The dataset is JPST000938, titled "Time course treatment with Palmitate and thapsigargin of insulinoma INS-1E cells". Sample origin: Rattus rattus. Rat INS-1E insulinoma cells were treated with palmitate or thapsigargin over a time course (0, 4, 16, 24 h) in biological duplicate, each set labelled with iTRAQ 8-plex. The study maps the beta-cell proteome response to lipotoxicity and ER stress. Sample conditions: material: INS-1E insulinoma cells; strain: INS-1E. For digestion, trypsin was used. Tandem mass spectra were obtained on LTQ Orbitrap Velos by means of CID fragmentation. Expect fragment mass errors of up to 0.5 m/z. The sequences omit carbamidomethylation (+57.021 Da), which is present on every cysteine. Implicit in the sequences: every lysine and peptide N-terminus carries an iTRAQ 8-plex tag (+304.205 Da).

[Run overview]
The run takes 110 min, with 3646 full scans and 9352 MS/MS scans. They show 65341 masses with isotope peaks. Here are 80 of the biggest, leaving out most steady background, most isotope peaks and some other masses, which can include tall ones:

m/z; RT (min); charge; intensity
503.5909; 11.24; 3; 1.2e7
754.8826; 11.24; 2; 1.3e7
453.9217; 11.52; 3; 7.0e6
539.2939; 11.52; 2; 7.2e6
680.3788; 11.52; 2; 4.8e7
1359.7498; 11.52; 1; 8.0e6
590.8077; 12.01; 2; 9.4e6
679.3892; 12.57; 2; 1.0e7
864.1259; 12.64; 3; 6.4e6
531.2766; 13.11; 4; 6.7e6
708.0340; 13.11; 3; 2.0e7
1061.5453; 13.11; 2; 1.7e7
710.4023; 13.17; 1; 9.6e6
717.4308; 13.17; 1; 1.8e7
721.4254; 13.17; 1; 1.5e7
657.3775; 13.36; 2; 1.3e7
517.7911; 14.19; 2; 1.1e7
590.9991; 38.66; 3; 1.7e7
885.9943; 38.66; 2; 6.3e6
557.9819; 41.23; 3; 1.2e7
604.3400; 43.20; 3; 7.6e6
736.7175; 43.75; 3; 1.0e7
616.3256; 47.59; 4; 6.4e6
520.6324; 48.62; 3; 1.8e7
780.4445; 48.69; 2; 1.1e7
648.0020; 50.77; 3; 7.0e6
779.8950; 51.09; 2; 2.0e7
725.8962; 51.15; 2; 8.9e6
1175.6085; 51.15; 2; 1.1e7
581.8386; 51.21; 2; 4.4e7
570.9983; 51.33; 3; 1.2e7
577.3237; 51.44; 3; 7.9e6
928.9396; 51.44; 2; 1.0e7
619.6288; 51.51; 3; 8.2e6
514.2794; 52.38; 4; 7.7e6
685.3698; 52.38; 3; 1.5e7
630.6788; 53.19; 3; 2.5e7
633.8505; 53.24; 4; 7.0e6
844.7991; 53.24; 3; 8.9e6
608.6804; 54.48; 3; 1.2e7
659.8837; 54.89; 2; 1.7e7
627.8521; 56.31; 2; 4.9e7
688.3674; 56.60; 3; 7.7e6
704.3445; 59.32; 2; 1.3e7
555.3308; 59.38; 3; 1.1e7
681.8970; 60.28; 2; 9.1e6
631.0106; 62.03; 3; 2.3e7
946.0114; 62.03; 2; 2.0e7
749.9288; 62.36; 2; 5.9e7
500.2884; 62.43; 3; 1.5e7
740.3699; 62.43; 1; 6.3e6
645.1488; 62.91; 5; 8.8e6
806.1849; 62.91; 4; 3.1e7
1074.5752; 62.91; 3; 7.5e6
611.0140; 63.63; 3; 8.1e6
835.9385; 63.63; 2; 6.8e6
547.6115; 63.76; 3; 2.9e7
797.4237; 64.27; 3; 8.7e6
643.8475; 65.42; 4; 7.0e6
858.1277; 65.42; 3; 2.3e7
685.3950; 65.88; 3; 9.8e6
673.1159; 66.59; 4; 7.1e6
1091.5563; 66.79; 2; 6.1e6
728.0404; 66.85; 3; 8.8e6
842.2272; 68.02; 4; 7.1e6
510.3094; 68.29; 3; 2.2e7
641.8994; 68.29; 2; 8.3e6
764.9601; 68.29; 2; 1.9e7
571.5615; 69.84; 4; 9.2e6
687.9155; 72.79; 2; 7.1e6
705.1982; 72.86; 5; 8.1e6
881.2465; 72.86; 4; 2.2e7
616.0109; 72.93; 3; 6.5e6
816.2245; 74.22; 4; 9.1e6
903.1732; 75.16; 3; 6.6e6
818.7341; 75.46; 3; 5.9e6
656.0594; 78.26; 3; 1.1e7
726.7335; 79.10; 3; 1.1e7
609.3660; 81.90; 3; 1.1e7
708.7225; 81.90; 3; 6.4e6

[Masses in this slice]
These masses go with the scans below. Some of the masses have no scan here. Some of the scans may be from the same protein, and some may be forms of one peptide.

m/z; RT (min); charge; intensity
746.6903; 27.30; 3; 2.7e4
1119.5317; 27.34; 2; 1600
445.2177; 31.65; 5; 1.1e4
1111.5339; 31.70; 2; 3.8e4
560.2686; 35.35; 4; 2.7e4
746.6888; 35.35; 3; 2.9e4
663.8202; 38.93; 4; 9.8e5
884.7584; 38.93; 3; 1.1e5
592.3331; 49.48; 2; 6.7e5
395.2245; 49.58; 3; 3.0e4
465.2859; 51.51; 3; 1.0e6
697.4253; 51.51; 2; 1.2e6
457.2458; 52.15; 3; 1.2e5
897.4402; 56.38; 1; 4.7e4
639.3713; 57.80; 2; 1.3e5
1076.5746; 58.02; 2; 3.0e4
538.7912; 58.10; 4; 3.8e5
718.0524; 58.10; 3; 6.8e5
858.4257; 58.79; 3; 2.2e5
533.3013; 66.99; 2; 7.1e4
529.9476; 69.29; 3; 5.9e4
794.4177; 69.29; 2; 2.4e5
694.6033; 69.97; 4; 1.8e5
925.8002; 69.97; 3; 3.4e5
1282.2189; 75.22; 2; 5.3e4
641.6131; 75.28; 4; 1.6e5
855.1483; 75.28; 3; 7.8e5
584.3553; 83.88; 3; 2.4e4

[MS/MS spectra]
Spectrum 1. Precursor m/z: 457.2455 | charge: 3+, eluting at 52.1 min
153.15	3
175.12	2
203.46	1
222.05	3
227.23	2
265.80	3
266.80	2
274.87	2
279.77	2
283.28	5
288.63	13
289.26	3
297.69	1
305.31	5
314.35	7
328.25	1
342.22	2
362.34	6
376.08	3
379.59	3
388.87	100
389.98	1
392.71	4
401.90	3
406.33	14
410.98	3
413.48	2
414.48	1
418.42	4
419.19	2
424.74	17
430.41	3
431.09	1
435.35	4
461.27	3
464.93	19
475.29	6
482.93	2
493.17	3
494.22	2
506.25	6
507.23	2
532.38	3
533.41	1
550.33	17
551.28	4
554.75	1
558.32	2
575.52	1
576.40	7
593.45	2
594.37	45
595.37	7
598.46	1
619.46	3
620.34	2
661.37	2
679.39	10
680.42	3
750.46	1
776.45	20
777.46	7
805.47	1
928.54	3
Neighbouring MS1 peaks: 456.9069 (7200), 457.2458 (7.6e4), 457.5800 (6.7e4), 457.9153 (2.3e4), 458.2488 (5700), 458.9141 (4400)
Assigned peaks: 175.12 y1 +R; 435.35 y3 +FI; 550.33 y4 +D; 679.39 y5 +E; 776.45 y6 +P; 388.87 y6++; 482.93 y8++ +ST; 406.33 b1 +T; 594.37 b3 +ST; 532.38 y4-H2O; 661.37 y5-H2O; 475.29 b2-H2O; 576.40 b3-H2O; 533.41 y4-H2O isotope; 551.28 y4 isotope; 595.37 b3 isotope; 680.42 y5 isotope; 777.46 y6 isotope
Candidates:
1. TSTPEDFIR - 99%

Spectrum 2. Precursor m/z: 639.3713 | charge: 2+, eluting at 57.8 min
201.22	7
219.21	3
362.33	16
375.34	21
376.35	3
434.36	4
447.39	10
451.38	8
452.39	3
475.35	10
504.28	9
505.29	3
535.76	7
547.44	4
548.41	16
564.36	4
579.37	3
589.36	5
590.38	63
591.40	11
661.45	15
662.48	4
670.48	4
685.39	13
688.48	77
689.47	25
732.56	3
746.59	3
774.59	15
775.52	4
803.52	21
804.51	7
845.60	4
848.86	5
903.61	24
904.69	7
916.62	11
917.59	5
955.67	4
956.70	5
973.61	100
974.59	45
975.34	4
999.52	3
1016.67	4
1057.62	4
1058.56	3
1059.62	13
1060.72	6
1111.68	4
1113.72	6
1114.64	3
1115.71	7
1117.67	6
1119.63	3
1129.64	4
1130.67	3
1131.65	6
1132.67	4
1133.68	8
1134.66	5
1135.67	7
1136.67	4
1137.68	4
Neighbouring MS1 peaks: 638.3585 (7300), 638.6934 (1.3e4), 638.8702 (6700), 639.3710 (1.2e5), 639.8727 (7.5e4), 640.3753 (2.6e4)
Assigned peaks: 375.34 y3 +LSR; 504.28 y4 +E; 688.48 y6 +AI; 803.52 y7 +D; 916.62 y8 +L; 362.33 b1 +G; 475.35 b2 +L; 590.38 b3 +D; 661.45 b4 +A; 774.59 b5 +I; 903.61 b6 +E; 1016.67 b7 +L; 670.48 y6-H2O; 447.39 a2; 746.59 a5; 376.35 y3 isotope; 505.29 y4 isotope; 591.40 b3 isotope; 662.48 b4 isotope; 689.47 y6 isotope; 775.52 b5 isotope; 804.51 y7 isotope; 904.69 b6 isotope; 917.59 y8 isotope
Candidates:
1. GLDAIELSR - 99%

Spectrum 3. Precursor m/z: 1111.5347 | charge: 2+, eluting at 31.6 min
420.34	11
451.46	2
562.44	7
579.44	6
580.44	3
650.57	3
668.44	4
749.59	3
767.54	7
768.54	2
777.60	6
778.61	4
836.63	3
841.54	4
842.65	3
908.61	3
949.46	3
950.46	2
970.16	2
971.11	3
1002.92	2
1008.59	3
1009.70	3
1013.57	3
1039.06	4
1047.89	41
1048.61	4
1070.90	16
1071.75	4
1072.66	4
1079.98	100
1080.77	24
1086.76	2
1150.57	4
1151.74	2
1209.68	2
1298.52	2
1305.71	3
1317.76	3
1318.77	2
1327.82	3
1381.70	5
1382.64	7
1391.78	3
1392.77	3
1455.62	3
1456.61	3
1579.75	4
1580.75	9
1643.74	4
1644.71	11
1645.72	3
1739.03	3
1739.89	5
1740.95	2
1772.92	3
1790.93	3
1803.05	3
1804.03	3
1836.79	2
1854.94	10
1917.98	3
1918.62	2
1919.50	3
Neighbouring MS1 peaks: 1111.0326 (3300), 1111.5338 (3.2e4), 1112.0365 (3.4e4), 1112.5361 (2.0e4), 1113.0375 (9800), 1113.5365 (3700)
Assigned peaks: 451.46 y1 +K; 579.44 y2 +Q; 841.54 y4 +M[Oxidation]D; 1013.57 y6 +GD; 1150.57 y7 +H; 1803.05 y13; 420.34 b1 +D; 668.44 b3 +FT; 767.54 b4 +V; 1209.68 b8; 1381.70 b10 +GD; 1643.74 b12 +M[Oxidation]D; 562.44 y2-NH3; 650.57 b3-H2O; 749.59 b4-H2O; 836.63 b5-H2O; 768.54 b4 isotope; 842.65 y4 isotope; 1151.74 y7 isotope; 1804.03 y13 isotope
Candidates:
1. DFTVSAM[Oxidation]HGDM[Oxidation]DQK - 99%

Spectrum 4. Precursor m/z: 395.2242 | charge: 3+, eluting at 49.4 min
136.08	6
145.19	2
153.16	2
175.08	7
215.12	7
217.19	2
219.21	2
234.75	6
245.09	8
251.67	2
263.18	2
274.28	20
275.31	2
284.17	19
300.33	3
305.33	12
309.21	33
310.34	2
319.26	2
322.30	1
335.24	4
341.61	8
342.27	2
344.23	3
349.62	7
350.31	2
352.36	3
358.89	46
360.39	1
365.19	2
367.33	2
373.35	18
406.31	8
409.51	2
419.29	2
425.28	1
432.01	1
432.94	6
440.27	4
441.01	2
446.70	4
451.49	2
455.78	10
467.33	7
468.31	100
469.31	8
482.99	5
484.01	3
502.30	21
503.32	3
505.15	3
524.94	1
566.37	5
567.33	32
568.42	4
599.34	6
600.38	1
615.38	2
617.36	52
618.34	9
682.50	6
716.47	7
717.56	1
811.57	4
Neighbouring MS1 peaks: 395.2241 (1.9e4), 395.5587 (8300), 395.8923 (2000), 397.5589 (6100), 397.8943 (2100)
Assigned peaks: 175.08 y1 +R; 274.28 y2 +V; 373.35 y3 +V; 502.30 y4 +E; 617.36 y5 +D; 309.21 y5++; 716.47 y6 +V; 358.89 y6++; 468.31 b1 +Y; 567.33 b2 +V; 284.17 b2++; 682.50 b3 +D; 811.57 b4 +E; 406.31 b4++; 455.78 b5++ +V; 599.34 y5-H2O; 440.27 a1; 136.08 Imm-Y; 469.31 b1 isotope; 503.32 y4 isotope; 568.42 b2 isotope; 600.38 y5-H2O isotope; 618.34 y5 isotope; 717.56 y6 isotope
Candidates:
1. YVDEVVR - 99%

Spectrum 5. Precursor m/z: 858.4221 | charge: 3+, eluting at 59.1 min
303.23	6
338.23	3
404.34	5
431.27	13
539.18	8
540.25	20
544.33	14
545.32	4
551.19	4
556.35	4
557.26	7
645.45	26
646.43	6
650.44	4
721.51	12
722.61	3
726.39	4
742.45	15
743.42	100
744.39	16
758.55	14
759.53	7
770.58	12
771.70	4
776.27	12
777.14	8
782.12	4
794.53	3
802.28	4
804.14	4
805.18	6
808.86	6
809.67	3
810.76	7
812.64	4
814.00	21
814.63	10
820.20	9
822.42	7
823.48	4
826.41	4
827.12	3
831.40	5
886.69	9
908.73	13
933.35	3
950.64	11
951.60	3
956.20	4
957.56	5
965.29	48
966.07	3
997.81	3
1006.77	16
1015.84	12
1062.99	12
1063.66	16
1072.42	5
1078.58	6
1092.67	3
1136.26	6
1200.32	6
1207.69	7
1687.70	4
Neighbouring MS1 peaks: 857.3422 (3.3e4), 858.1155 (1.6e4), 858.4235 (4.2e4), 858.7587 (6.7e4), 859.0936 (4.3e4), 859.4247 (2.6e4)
Assigned peaks: 303.23 y2 +QR; 431.27 y3 +Q; 544.33 y4 +L; 645.45 y5 +T; 758.55 y6 +L; 886.69 y7 +Q; 957.56 y8 +A; 812.64 y13++; 404.34 b1 +V; 650.44 b3 +M[Oxidation]V; 721.51 b4 +A; 822.42 b5 +T; 950.64 b6 +Q; 1078.58 b7 +Q; 1207.69 b8 +E; 808.86 b11++ +MM[Dioxidation]D; 1687.70 b12 +A; 908.73 b13++ +Q; 965.29 b14++ +L; 1015.84 b15++ +T; 1136.26 b17++ +LQ; 1200.32 b18++ +Q; 742.45 b10-H2O++; 956.20 b14-H2O++; 1006.77 b15-H2O++; 1062.99 b16-H2O++; 794.53 a5; 545.32 y4 isotope; 646.43 y5 isotope; 722.61 b4 isotope; 759.53 y6 isotope; 823.48 b5 isotope; 951.60 b6 isotope
Candidates:
1. VM[Oxidation]VATQQEMM[Dioxidation]DAQLTLQQR - 55%
2. VM[Oxidation]VATQQEM[Dioxidation]MDAQLTLQQR - 30%

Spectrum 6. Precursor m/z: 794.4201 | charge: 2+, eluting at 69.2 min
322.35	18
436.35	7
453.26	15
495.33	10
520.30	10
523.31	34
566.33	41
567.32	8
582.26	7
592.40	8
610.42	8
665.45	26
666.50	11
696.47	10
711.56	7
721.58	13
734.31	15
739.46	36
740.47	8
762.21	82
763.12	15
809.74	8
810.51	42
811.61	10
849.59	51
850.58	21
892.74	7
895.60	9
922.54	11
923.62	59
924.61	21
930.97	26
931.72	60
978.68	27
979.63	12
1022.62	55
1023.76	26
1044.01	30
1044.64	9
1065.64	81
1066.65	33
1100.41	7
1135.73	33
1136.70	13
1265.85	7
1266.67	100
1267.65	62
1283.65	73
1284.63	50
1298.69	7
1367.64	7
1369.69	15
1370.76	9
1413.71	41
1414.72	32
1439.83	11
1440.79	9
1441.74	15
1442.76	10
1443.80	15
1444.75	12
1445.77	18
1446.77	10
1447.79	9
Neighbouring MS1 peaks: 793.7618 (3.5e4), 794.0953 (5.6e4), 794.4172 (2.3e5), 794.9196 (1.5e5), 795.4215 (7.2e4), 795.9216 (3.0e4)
Assigned peaks: 453.26 y3 +YDR; 566.33 y4 +L; 665.45 y5 +V; 849.59 y7 +AL; 978.68 y8 +E; 1065.64 y9 +S; 523.31 b1 +W[Dioxidation]; 610.42 b2 +S; 739.46 b3 +E; 810.51 b4 +A; 923.62 b5 +L; 1022.62 b6 +V; 1135.73 b7 +L; 1298.69 b8 +Y; 1413.71 b9 +D; 436.35 y3-NH3; 592.40 b2-H2O; 495.33 a1; 582.26 a2; 711.56 a3; 895.60 a5; 567.32 y4 isotope; 666.50 y5 isotope; 740.47 b3 isotope; 811.61 b4 isotope; 850.58 y7 isotope; 924.61 b5 isotope; 979.63 y8 isotope; 1023.76 b6 isotope; 1066.65 y9 isotope; 1136.70 b7 isotope; 1414.72 b9 isotope
Candidates:
1. W[Dioxidation]SEALVLYDR - 90%

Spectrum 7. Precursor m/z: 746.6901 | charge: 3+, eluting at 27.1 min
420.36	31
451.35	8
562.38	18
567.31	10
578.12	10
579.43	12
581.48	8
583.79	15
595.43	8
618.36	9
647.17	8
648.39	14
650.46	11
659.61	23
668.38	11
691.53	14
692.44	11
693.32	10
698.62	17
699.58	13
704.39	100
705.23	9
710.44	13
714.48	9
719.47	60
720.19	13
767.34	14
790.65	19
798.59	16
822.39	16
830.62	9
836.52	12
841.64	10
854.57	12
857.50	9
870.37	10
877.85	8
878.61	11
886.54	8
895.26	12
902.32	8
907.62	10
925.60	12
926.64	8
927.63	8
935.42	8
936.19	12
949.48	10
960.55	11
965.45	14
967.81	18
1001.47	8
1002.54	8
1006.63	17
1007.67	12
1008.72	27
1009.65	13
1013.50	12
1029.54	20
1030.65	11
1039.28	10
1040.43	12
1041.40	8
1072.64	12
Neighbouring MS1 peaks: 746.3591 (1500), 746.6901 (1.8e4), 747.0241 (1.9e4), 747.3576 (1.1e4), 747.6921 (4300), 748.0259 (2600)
Relative to scan 3, the neutral mass is about 15.99 Da heavier. Shared peaks include scan 3's b1, b3, b4, y1 and y2. Moved by the same mass: scan 3's y4 to 857.50, y6 to 1029.54.
Assigned peaks: 451.35 y1 +K; 579.43 y2 +Q; 857.50 y4 +M[Dioxidation]D; 1029.54 y6 +GD; 583.79 y7++ +H; 420.36 b1 +D; 567.31 b2 +F; 668.38 b3 +T; 767.34 b4 +V; 854.57 b5 +S; 925.60 b6 +A; 1072.64 b7 +M[Oxidation]; 691.53 b10++ +HGD; 830.62 b12++ +M[Dioxidation]D; 836.52 y12++ or b5-H2O; 926.64 b6 isotope; 1030.65 y6 isotope
Candidates:
1. DFTVSAM[Oxidation]HGDM[Dioxidation]DQK - 90%

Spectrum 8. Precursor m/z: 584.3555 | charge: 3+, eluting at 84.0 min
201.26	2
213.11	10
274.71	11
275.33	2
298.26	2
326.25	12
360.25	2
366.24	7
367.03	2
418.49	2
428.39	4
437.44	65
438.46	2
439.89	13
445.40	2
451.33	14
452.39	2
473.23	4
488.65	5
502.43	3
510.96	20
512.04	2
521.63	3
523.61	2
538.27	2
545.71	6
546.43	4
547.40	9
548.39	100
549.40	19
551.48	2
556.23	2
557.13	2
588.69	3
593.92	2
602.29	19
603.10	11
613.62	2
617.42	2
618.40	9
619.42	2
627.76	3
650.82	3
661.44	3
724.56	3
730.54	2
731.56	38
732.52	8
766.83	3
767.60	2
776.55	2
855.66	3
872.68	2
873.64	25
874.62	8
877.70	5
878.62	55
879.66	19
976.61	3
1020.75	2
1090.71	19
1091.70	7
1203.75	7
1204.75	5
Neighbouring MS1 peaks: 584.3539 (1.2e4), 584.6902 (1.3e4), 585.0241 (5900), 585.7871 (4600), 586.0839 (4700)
Assigned peaks: 451.33 y1 +K; 548.39 y2 +P; 661.44 y3 +L; 776.55 y4 +D; 873.64 y5 +P; 437.44 y5++; 1020.75 y6 +F; 510.96 y6++; 547.40 b2 +LE; 618.40 b3 +A; 731.56 b4 +L; 878.62 b5 +F; 439.89 b5++; 1090.71 b7 +PD; 1203.75 b8 +L; 602.29 b8++; 428.39 y5-H2O++; 452.39 y1 isotope; 549.40 y2 isotope; 619.42 b3 isotope; 732.52 b4 isotope; 874.62 y5 isotope; 879.66 b5 isotope; 1091.70 b7 isotope
Candidates:
1. LEALFPDLPK - 99%

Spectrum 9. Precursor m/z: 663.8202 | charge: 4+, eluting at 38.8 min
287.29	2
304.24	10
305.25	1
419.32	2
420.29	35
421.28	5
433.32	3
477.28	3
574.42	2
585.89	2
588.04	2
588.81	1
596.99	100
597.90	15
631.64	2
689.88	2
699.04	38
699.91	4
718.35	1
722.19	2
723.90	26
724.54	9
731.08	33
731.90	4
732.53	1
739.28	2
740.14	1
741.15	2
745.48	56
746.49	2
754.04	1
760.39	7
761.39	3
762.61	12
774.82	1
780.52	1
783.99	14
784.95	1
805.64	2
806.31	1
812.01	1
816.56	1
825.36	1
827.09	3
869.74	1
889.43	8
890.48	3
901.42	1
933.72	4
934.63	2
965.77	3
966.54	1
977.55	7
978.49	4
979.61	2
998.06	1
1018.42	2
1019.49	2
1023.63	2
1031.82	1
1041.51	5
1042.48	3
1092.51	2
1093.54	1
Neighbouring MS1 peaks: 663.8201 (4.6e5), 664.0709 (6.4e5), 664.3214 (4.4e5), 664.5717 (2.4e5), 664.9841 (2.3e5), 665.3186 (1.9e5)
Assigned peaks: 304.24 y2 +ER; 433.32 y3 +E; 760.39 y6 +PTE; 889.43 y7 +E; 596.99 y9++ +FR; 745.48 y19+++; 420.29 b1 +D; 477.28 b2 +G; 731.08 b11++; 783.99 b18+++; 421.28 b1 isotope; 761.39 y6 isotope; 890.48 y7 isotope
Candidates:
1. DGPPLRGSNM[Oxidation]DFREPTEEER - 99%

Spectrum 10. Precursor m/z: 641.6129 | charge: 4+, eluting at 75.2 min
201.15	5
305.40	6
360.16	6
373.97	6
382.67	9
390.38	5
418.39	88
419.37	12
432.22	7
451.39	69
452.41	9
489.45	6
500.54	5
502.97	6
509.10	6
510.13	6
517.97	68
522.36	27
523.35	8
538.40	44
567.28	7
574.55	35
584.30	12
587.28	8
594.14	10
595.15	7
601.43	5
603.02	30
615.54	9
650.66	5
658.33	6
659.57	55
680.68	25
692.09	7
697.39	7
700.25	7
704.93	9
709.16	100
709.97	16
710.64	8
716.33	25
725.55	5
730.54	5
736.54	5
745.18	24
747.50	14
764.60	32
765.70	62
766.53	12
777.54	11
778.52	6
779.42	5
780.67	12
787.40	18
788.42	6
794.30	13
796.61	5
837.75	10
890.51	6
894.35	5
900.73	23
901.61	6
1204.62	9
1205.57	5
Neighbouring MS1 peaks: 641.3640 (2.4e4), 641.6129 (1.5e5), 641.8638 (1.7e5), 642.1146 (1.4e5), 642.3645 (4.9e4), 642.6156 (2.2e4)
Assigned peaks: 451.39 y1 +K; 522.36 y2 +A; 764.60 y4 +QN; 489.45 y6++ +NV; 517.97 y7++ +G; 574.55 y8++ +L; 680.68 y10++ +IV; 745.18 y11++ +E; 780.67 y12++ +A; 837.75 y13++ +N; 894.35 y14++ +L; 418.39 b1 +L; 777.54 b4 +PDM[Oxidation]; 890.51 b5 +L; 538.40 b7++ +NA; 1204.62 b8 +E; 603.02 b8++; 659.57 b9++ +I; 709.16 b10++ +V; 765.70 b11++ +L; 794.30 b12++ +G; 900.73 b14++ +NV; 747.50 y4-NH3; 390.38 a1; 419.37 b1 isotope; 452.41 y1 isotope; 523.35 y2 isotope; 778.52 b4 isotope; 1205.57 b8 isotope
Candidates:
1. LPDM[Oxidation]LNAEIVLGNVQNAK - 99%

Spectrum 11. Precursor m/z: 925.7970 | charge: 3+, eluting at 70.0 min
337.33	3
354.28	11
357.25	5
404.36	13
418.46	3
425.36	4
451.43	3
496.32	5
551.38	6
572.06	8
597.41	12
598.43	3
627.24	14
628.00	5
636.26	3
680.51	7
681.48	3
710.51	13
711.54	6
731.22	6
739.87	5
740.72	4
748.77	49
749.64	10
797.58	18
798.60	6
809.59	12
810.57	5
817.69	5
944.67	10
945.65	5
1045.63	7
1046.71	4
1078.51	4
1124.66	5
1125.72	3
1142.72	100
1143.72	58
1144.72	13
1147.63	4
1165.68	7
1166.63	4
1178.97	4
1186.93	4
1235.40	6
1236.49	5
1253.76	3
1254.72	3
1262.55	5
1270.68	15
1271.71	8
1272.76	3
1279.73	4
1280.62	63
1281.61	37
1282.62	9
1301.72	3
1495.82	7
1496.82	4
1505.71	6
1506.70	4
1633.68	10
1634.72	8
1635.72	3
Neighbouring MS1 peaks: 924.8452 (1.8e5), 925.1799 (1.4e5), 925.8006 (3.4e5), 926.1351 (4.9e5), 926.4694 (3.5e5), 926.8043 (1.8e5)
Assigned peaks: 425.36 y3 +HLR; 496.32 y4 +A; 597.41 y5 +T; 710.51 y6 +L; 797.58 y7 +S; 944.67 y8 +F; 1045.63 y9 +T; 1142.72 y10 +P; 572.06 y10++; 1270.68 y11 +Q; 1495.82 y13 +PQ; 748.77 y13++; 404.36 b1 +V; 551.38 b2 +F; 680.51 b3 +E; 809.59 b4 +E; 1078.51 b7 +DPG; 1165.68 b8 +S; 1280.62 b9 +D; 1505.71 b11 +PQ; 1633.68 b12 +Q; 817.69 b12++; 1124.66 y10-H2O; 1253.76 y11-NH3; 1147.63 b8-H2O; 627.24 y11-H2O++ or y11-NH3++; 598.43 y5 isotope; 681.48 b3 isotope; 711.54 y6 isotope; 798.60 y7 isotope; 810.57 b4 isotope; 945.65 y8 isotope; 1046.71 y9 isotope; 1143.72 y10 isotope; 1166.63 b8 isotope; 1254.72 y11-NH3 isotope; 1271.71 y11 isotope; 1281.61 b9 isotope; 1496.82 y13 isotope; 1506.70 b11 isotope; 1634.72 b12 isotope
Candidates:
1. VFEEDPGSDPQQPTFSLTAHLR - 99%

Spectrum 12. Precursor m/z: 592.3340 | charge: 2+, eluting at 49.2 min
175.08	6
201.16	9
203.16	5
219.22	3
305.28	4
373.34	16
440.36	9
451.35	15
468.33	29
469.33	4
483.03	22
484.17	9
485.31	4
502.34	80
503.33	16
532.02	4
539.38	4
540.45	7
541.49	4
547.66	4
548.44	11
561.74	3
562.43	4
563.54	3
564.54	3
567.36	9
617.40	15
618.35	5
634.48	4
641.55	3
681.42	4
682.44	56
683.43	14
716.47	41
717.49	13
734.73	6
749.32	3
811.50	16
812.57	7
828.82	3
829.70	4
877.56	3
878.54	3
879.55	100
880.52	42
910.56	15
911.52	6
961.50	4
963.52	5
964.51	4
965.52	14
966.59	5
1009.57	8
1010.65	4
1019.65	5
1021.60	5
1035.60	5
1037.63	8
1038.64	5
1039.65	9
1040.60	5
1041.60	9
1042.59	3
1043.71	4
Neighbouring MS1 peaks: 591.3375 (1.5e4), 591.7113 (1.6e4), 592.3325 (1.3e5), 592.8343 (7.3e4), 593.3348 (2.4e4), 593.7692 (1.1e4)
Same neutral mass as scan 4, in a different charge state and at about the same time. Shared peaks include scan 4's b2, b3, b4, y1, y3, y4, y5 and y6.
Assigned peaks: 175.08 y1 +R; 373.34 y3 +VV; 502.34 y4 +E; 617.40 y5 +D; 716.47 y6 +V; 468.33 b1 +Y; 567.36 b2 +V; 682.44 b3 +D; 811.50 b4 +E; 910.56 b5 +V; 1009.57 b6 +V; 440.36 a1; 539.38 a2; 469.33 b1 isotope; 503.33 y4 isotope; 618.35 y5 isotope; 683.43 b3 isotope; 717.49 y6 isotope; 812.57 b4 isotope; 911.52 b5 isotope; 1010.65 b6 isotope
Candidates:
1. YVDEVVR - 99%

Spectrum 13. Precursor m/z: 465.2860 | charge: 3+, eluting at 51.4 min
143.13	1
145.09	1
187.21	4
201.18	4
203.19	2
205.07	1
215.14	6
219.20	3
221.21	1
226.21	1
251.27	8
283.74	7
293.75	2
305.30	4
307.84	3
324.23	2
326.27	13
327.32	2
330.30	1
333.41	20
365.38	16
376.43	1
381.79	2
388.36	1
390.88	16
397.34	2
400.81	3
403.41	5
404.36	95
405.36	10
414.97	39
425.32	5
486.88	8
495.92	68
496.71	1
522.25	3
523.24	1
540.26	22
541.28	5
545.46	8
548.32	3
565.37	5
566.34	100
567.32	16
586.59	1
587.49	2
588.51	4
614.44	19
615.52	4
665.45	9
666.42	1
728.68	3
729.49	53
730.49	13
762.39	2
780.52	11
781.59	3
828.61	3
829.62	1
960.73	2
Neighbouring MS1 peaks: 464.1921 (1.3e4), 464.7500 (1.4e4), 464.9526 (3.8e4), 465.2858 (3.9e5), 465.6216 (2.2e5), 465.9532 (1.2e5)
Assigned peaks: 566.34 y2 +DK; 283.74 y2++; 665.45 y3 +V; 333.41 y3++; 780.52 y4 +D; 390.88 y4++; 495.92 y6++ +PI; 404.36 b1 +V; 251.27 b2++ +P; 614.44 b3 +I; 729.49 b4 +D; 365.38 b4++; 828.61 b5 +V; 414.97 b5++; 548.32 y2-H2O; 486.88 y6-H2O++; 405.36 b1 isotope; 567.32 y2 isotope; 615.52 b3 isotope; 666.42 y3 isotope; 730.49 b4 isotope; 781.59 y4 isotope; 829.62 b5 isotope
Candidates:
1. VPIDVDK - 98%

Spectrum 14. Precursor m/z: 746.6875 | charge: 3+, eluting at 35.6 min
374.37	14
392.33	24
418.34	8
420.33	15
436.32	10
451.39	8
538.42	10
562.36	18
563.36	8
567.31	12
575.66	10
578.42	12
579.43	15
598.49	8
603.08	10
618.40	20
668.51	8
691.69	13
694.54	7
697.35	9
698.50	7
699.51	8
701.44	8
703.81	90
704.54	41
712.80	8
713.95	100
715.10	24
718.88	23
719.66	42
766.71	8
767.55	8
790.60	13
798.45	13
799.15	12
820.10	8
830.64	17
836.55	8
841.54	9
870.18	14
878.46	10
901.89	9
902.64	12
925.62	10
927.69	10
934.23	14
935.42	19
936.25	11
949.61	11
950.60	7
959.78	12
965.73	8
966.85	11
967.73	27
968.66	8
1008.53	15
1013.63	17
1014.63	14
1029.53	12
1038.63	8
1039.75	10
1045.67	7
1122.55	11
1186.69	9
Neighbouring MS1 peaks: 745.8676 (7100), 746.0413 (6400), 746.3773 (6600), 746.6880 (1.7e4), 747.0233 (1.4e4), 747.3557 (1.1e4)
The same precursor as scan 7, but 9 min later. A modification may sit on another residue here, which would move the fragments between the two sites. The peaks in common include that scan's b1, b2, b3, b6, b12++, y1 and y2.
Assigned peaks: 451.39 y1 +K; 579.43 y2 +Q; 694.54 y3 +D; 841.54 y4 +M[Oxidation]; 1013.63 y6 +GD; 420.33 b1 +D; 567.31 b2 +F; 668.51 b3 +T; 925.62 b6 +VSA; 699.51 b10++; 830.64 b12++ +M[Oxidation]D; 562.36 y2-NH3; 392.33 a1; 563.36 y2-NH3 isotope; 1014.63 y6 isotope
Candidates:
1. DFTVSAM[Dioxidation]HGDM[Oxidation]DQK - 90%

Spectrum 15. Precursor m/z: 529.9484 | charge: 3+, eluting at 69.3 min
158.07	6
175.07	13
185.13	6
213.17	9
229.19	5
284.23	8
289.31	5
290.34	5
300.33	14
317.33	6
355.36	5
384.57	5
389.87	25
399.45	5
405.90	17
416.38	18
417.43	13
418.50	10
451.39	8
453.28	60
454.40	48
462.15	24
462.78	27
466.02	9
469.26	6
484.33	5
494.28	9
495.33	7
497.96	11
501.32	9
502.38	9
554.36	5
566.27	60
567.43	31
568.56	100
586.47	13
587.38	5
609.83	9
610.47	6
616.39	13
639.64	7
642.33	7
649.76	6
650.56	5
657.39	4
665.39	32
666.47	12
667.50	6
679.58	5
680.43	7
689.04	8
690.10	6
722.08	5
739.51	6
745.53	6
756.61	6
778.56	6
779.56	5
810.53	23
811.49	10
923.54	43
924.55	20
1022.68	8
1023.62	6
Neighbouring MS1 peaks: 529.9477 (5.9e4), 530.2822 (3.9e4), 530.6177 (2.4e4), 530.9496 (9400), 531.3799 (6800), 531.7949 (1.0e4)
The same neutral mass as scan 6, in a different charge state and at about the same time. The peaks in common include that scan's b2, b3, b4, b5, b6, y3, y4 and y5.
Assigned peaks: 175.07 y1 +R; 453.28 y3 +YD; 566.27 y4 +L; 665.39 y5 +V; 778.56 y6 +L; 389.87 y6++; 610.47 b2 +W[Dioxidation]S; 739.51 b3 +E; 810.53 b4 +A; 405.90 b4++; 923.54 b5 +L; 462.15 b5++; 1022.68 b6 +V; 568.56 b7++ +L; 416.38 y7-H2O++; 666.47 y5 isotope; 811.49 b4 isotope; 924.55 b5 isotope; 1023.62 b6 isotope
Candidates:
1. W[Dioxidation]SEALVLYDR - 85%

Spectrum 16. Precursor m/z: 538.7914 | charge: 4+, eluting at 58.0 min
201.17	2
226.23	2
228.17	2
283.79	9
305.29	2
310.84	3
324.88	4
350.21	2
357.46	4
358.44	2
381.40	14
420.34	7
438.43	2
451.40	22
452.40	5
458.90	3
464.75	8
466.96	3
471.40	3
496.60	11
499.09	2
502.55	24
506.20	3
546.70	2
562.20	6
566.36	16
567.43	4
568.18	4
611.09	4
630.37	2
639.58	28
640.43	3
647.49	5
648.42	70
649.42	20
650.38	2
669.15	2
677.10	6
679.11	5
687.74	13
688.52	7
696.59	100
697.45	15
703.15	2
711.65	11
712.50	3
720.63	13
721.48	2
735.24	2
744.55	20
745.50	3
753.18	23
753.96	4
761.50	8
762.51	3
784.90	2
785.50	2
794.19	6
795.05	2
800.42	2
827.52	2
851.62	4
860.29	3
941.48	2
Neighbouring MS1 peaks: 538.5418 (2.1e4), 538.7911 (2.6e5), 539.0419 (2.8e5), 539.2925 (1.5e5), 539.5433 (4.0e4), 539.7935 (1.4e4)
Assigned peaks: 451.40 y1 +K; 226.23 y1++; 566.36 y2 +D; 283.79 y2++; 611.09 y8++; 639.58 y9++ +G; 696.59 y10++ +N; 464.75 y10+++; 753.18 y11++ +L; 502.55 y11+++; 420.34 b1 +D; 648.42 b3 +DI; 761.50 b4 +L; 381.40 b4++; 677.10 b10++; 720.63 b11++ +S; 794.19 b12++ +F; 851.62 b13++ +D; 711.65 b11-H2O++; 452.40 y1 isotope; 649.42 b3 isotope; 762.51 b4 isotope
Candidates:
1. DDILNGSHPVSFDK - 99%

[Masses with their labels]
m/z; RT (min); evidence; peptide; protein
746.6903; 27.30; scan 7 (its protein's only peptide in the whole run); DFTVSAM[Oxidation]HGDM[Dioxidation]DQK; Eif4a1 (rests on one peptide)
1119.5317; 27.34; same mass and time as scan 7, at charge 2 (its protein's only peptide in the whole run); DFTVSAM[Oxidation]HGDM[Dioxidation]DQK; Eif4a1 (rests on one peptide)
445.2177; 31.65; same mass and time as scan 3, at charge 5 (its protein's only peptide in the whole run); DFTVSAM[Oxidation]HGDM[Oxidation]DQK; Eif4a1 (rests on one peptide)
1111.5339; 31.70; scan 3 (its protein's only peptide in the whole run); DFTVSAM[Oxidation]HGDM[Oxidation]DQK; Eif4a1 (rests on one peptide)
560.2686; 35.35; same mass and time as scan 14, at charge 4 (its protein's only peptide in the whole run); DFTVSAM[Dioxidation]HGDM[Oxidation]DQK; Eif4a1 (rests on one peptide)
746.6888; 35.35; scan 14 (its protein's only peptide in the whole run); DFTVSAM[Dioxidation]HGDM[Oxidation]DQK; Eif4a1 (rests on one peptide)
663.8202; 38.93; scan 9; DGPPLRGSNM[Oxidation]DFREPTEEER; Eif4h
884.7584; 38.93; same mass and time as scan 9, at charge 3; DGPPLRGSNM[Oxidation]DFREPTEEER; Eif4h
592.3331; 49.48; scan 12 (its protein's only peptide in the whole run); YVDEVVR; Pcyt1a (rests on one peptide)
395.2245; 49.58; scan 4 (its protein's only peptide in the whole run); YVDEVVR; Pcyt1a (rests on one peptide)
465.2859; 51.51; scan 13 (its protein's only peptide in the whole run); VPIDVDK; Nucb2 (rests on one peptide)
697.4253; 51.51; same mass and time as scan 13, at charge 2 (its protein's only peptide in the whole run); VPIDVDK; Nucb2 (rests on one peptide)
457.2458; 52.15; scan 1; TSTPEDFIR; Tln1
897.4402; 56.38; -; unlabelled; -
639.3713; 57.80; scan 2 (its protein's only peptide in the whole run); GLDAIELSR; Lrpprc (rests on one peptide)
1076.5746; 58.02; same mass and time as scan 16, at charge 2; DDILNGSHPVSFDK; Tln1
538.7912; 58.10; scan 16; DDILNGSHPVSFDK; Tln1
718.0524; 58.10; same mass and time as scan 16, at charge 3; DDILNGSHPVSFDK; Tln1
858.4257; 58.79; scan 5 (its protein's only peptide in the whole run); VM[Oxidation]VATQQEMM[Dioxidation]DAQLTLQQR (site uncertain); Ndufb7 (rests on one peptide)
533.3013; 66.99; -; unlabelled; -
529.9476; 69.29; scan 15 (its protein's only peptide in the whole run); W[Dioxidation]SEALVLYDR; Srp68 (rests on one peptide)
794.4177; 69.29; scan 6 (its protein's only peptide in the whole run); W[Dioxidation]SEALVLYDR; Srp68 (rests on one peptide)
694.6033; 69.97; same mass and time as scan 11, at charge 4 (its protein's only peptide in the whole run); VFEEDPGSDPQQPTFSLTAHLR; Ciao1 (rests on one peptide)
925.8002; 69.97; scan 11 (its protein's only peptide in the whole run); VFEEDPGSDPQQPTFSLTAHLR; Ciao1 (rests on one peptide)
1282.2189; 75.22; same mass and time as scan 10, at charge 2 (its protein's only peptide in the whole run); LPDM[Oxidation]LNAEIVLGNVQNAK; Snrnp200 (rests on one peptide)
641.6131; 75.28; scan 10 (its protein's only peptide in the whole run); LPDM[Oxidation]LNAEIVLGNVQNAK; Snrnp200 (rests on one peptide)
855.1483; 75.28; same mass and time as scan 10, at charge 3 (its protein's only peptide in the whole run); LPDM[Oxidation]LNAEIVLGNVQNAK; Snrnp200 (rests on one peptide)
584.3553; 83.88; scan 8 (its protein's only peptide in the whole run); LEALFPDLPK; Prune1 (rests on one peptide)

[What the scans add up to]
- Scans 1 and 16: 2 peptides of Talin 1 (Tln1, A0A8I6ABG6, Rattus norvegicus). These scans cover residues 221-234 and 2186-2194 of its 2558 residues.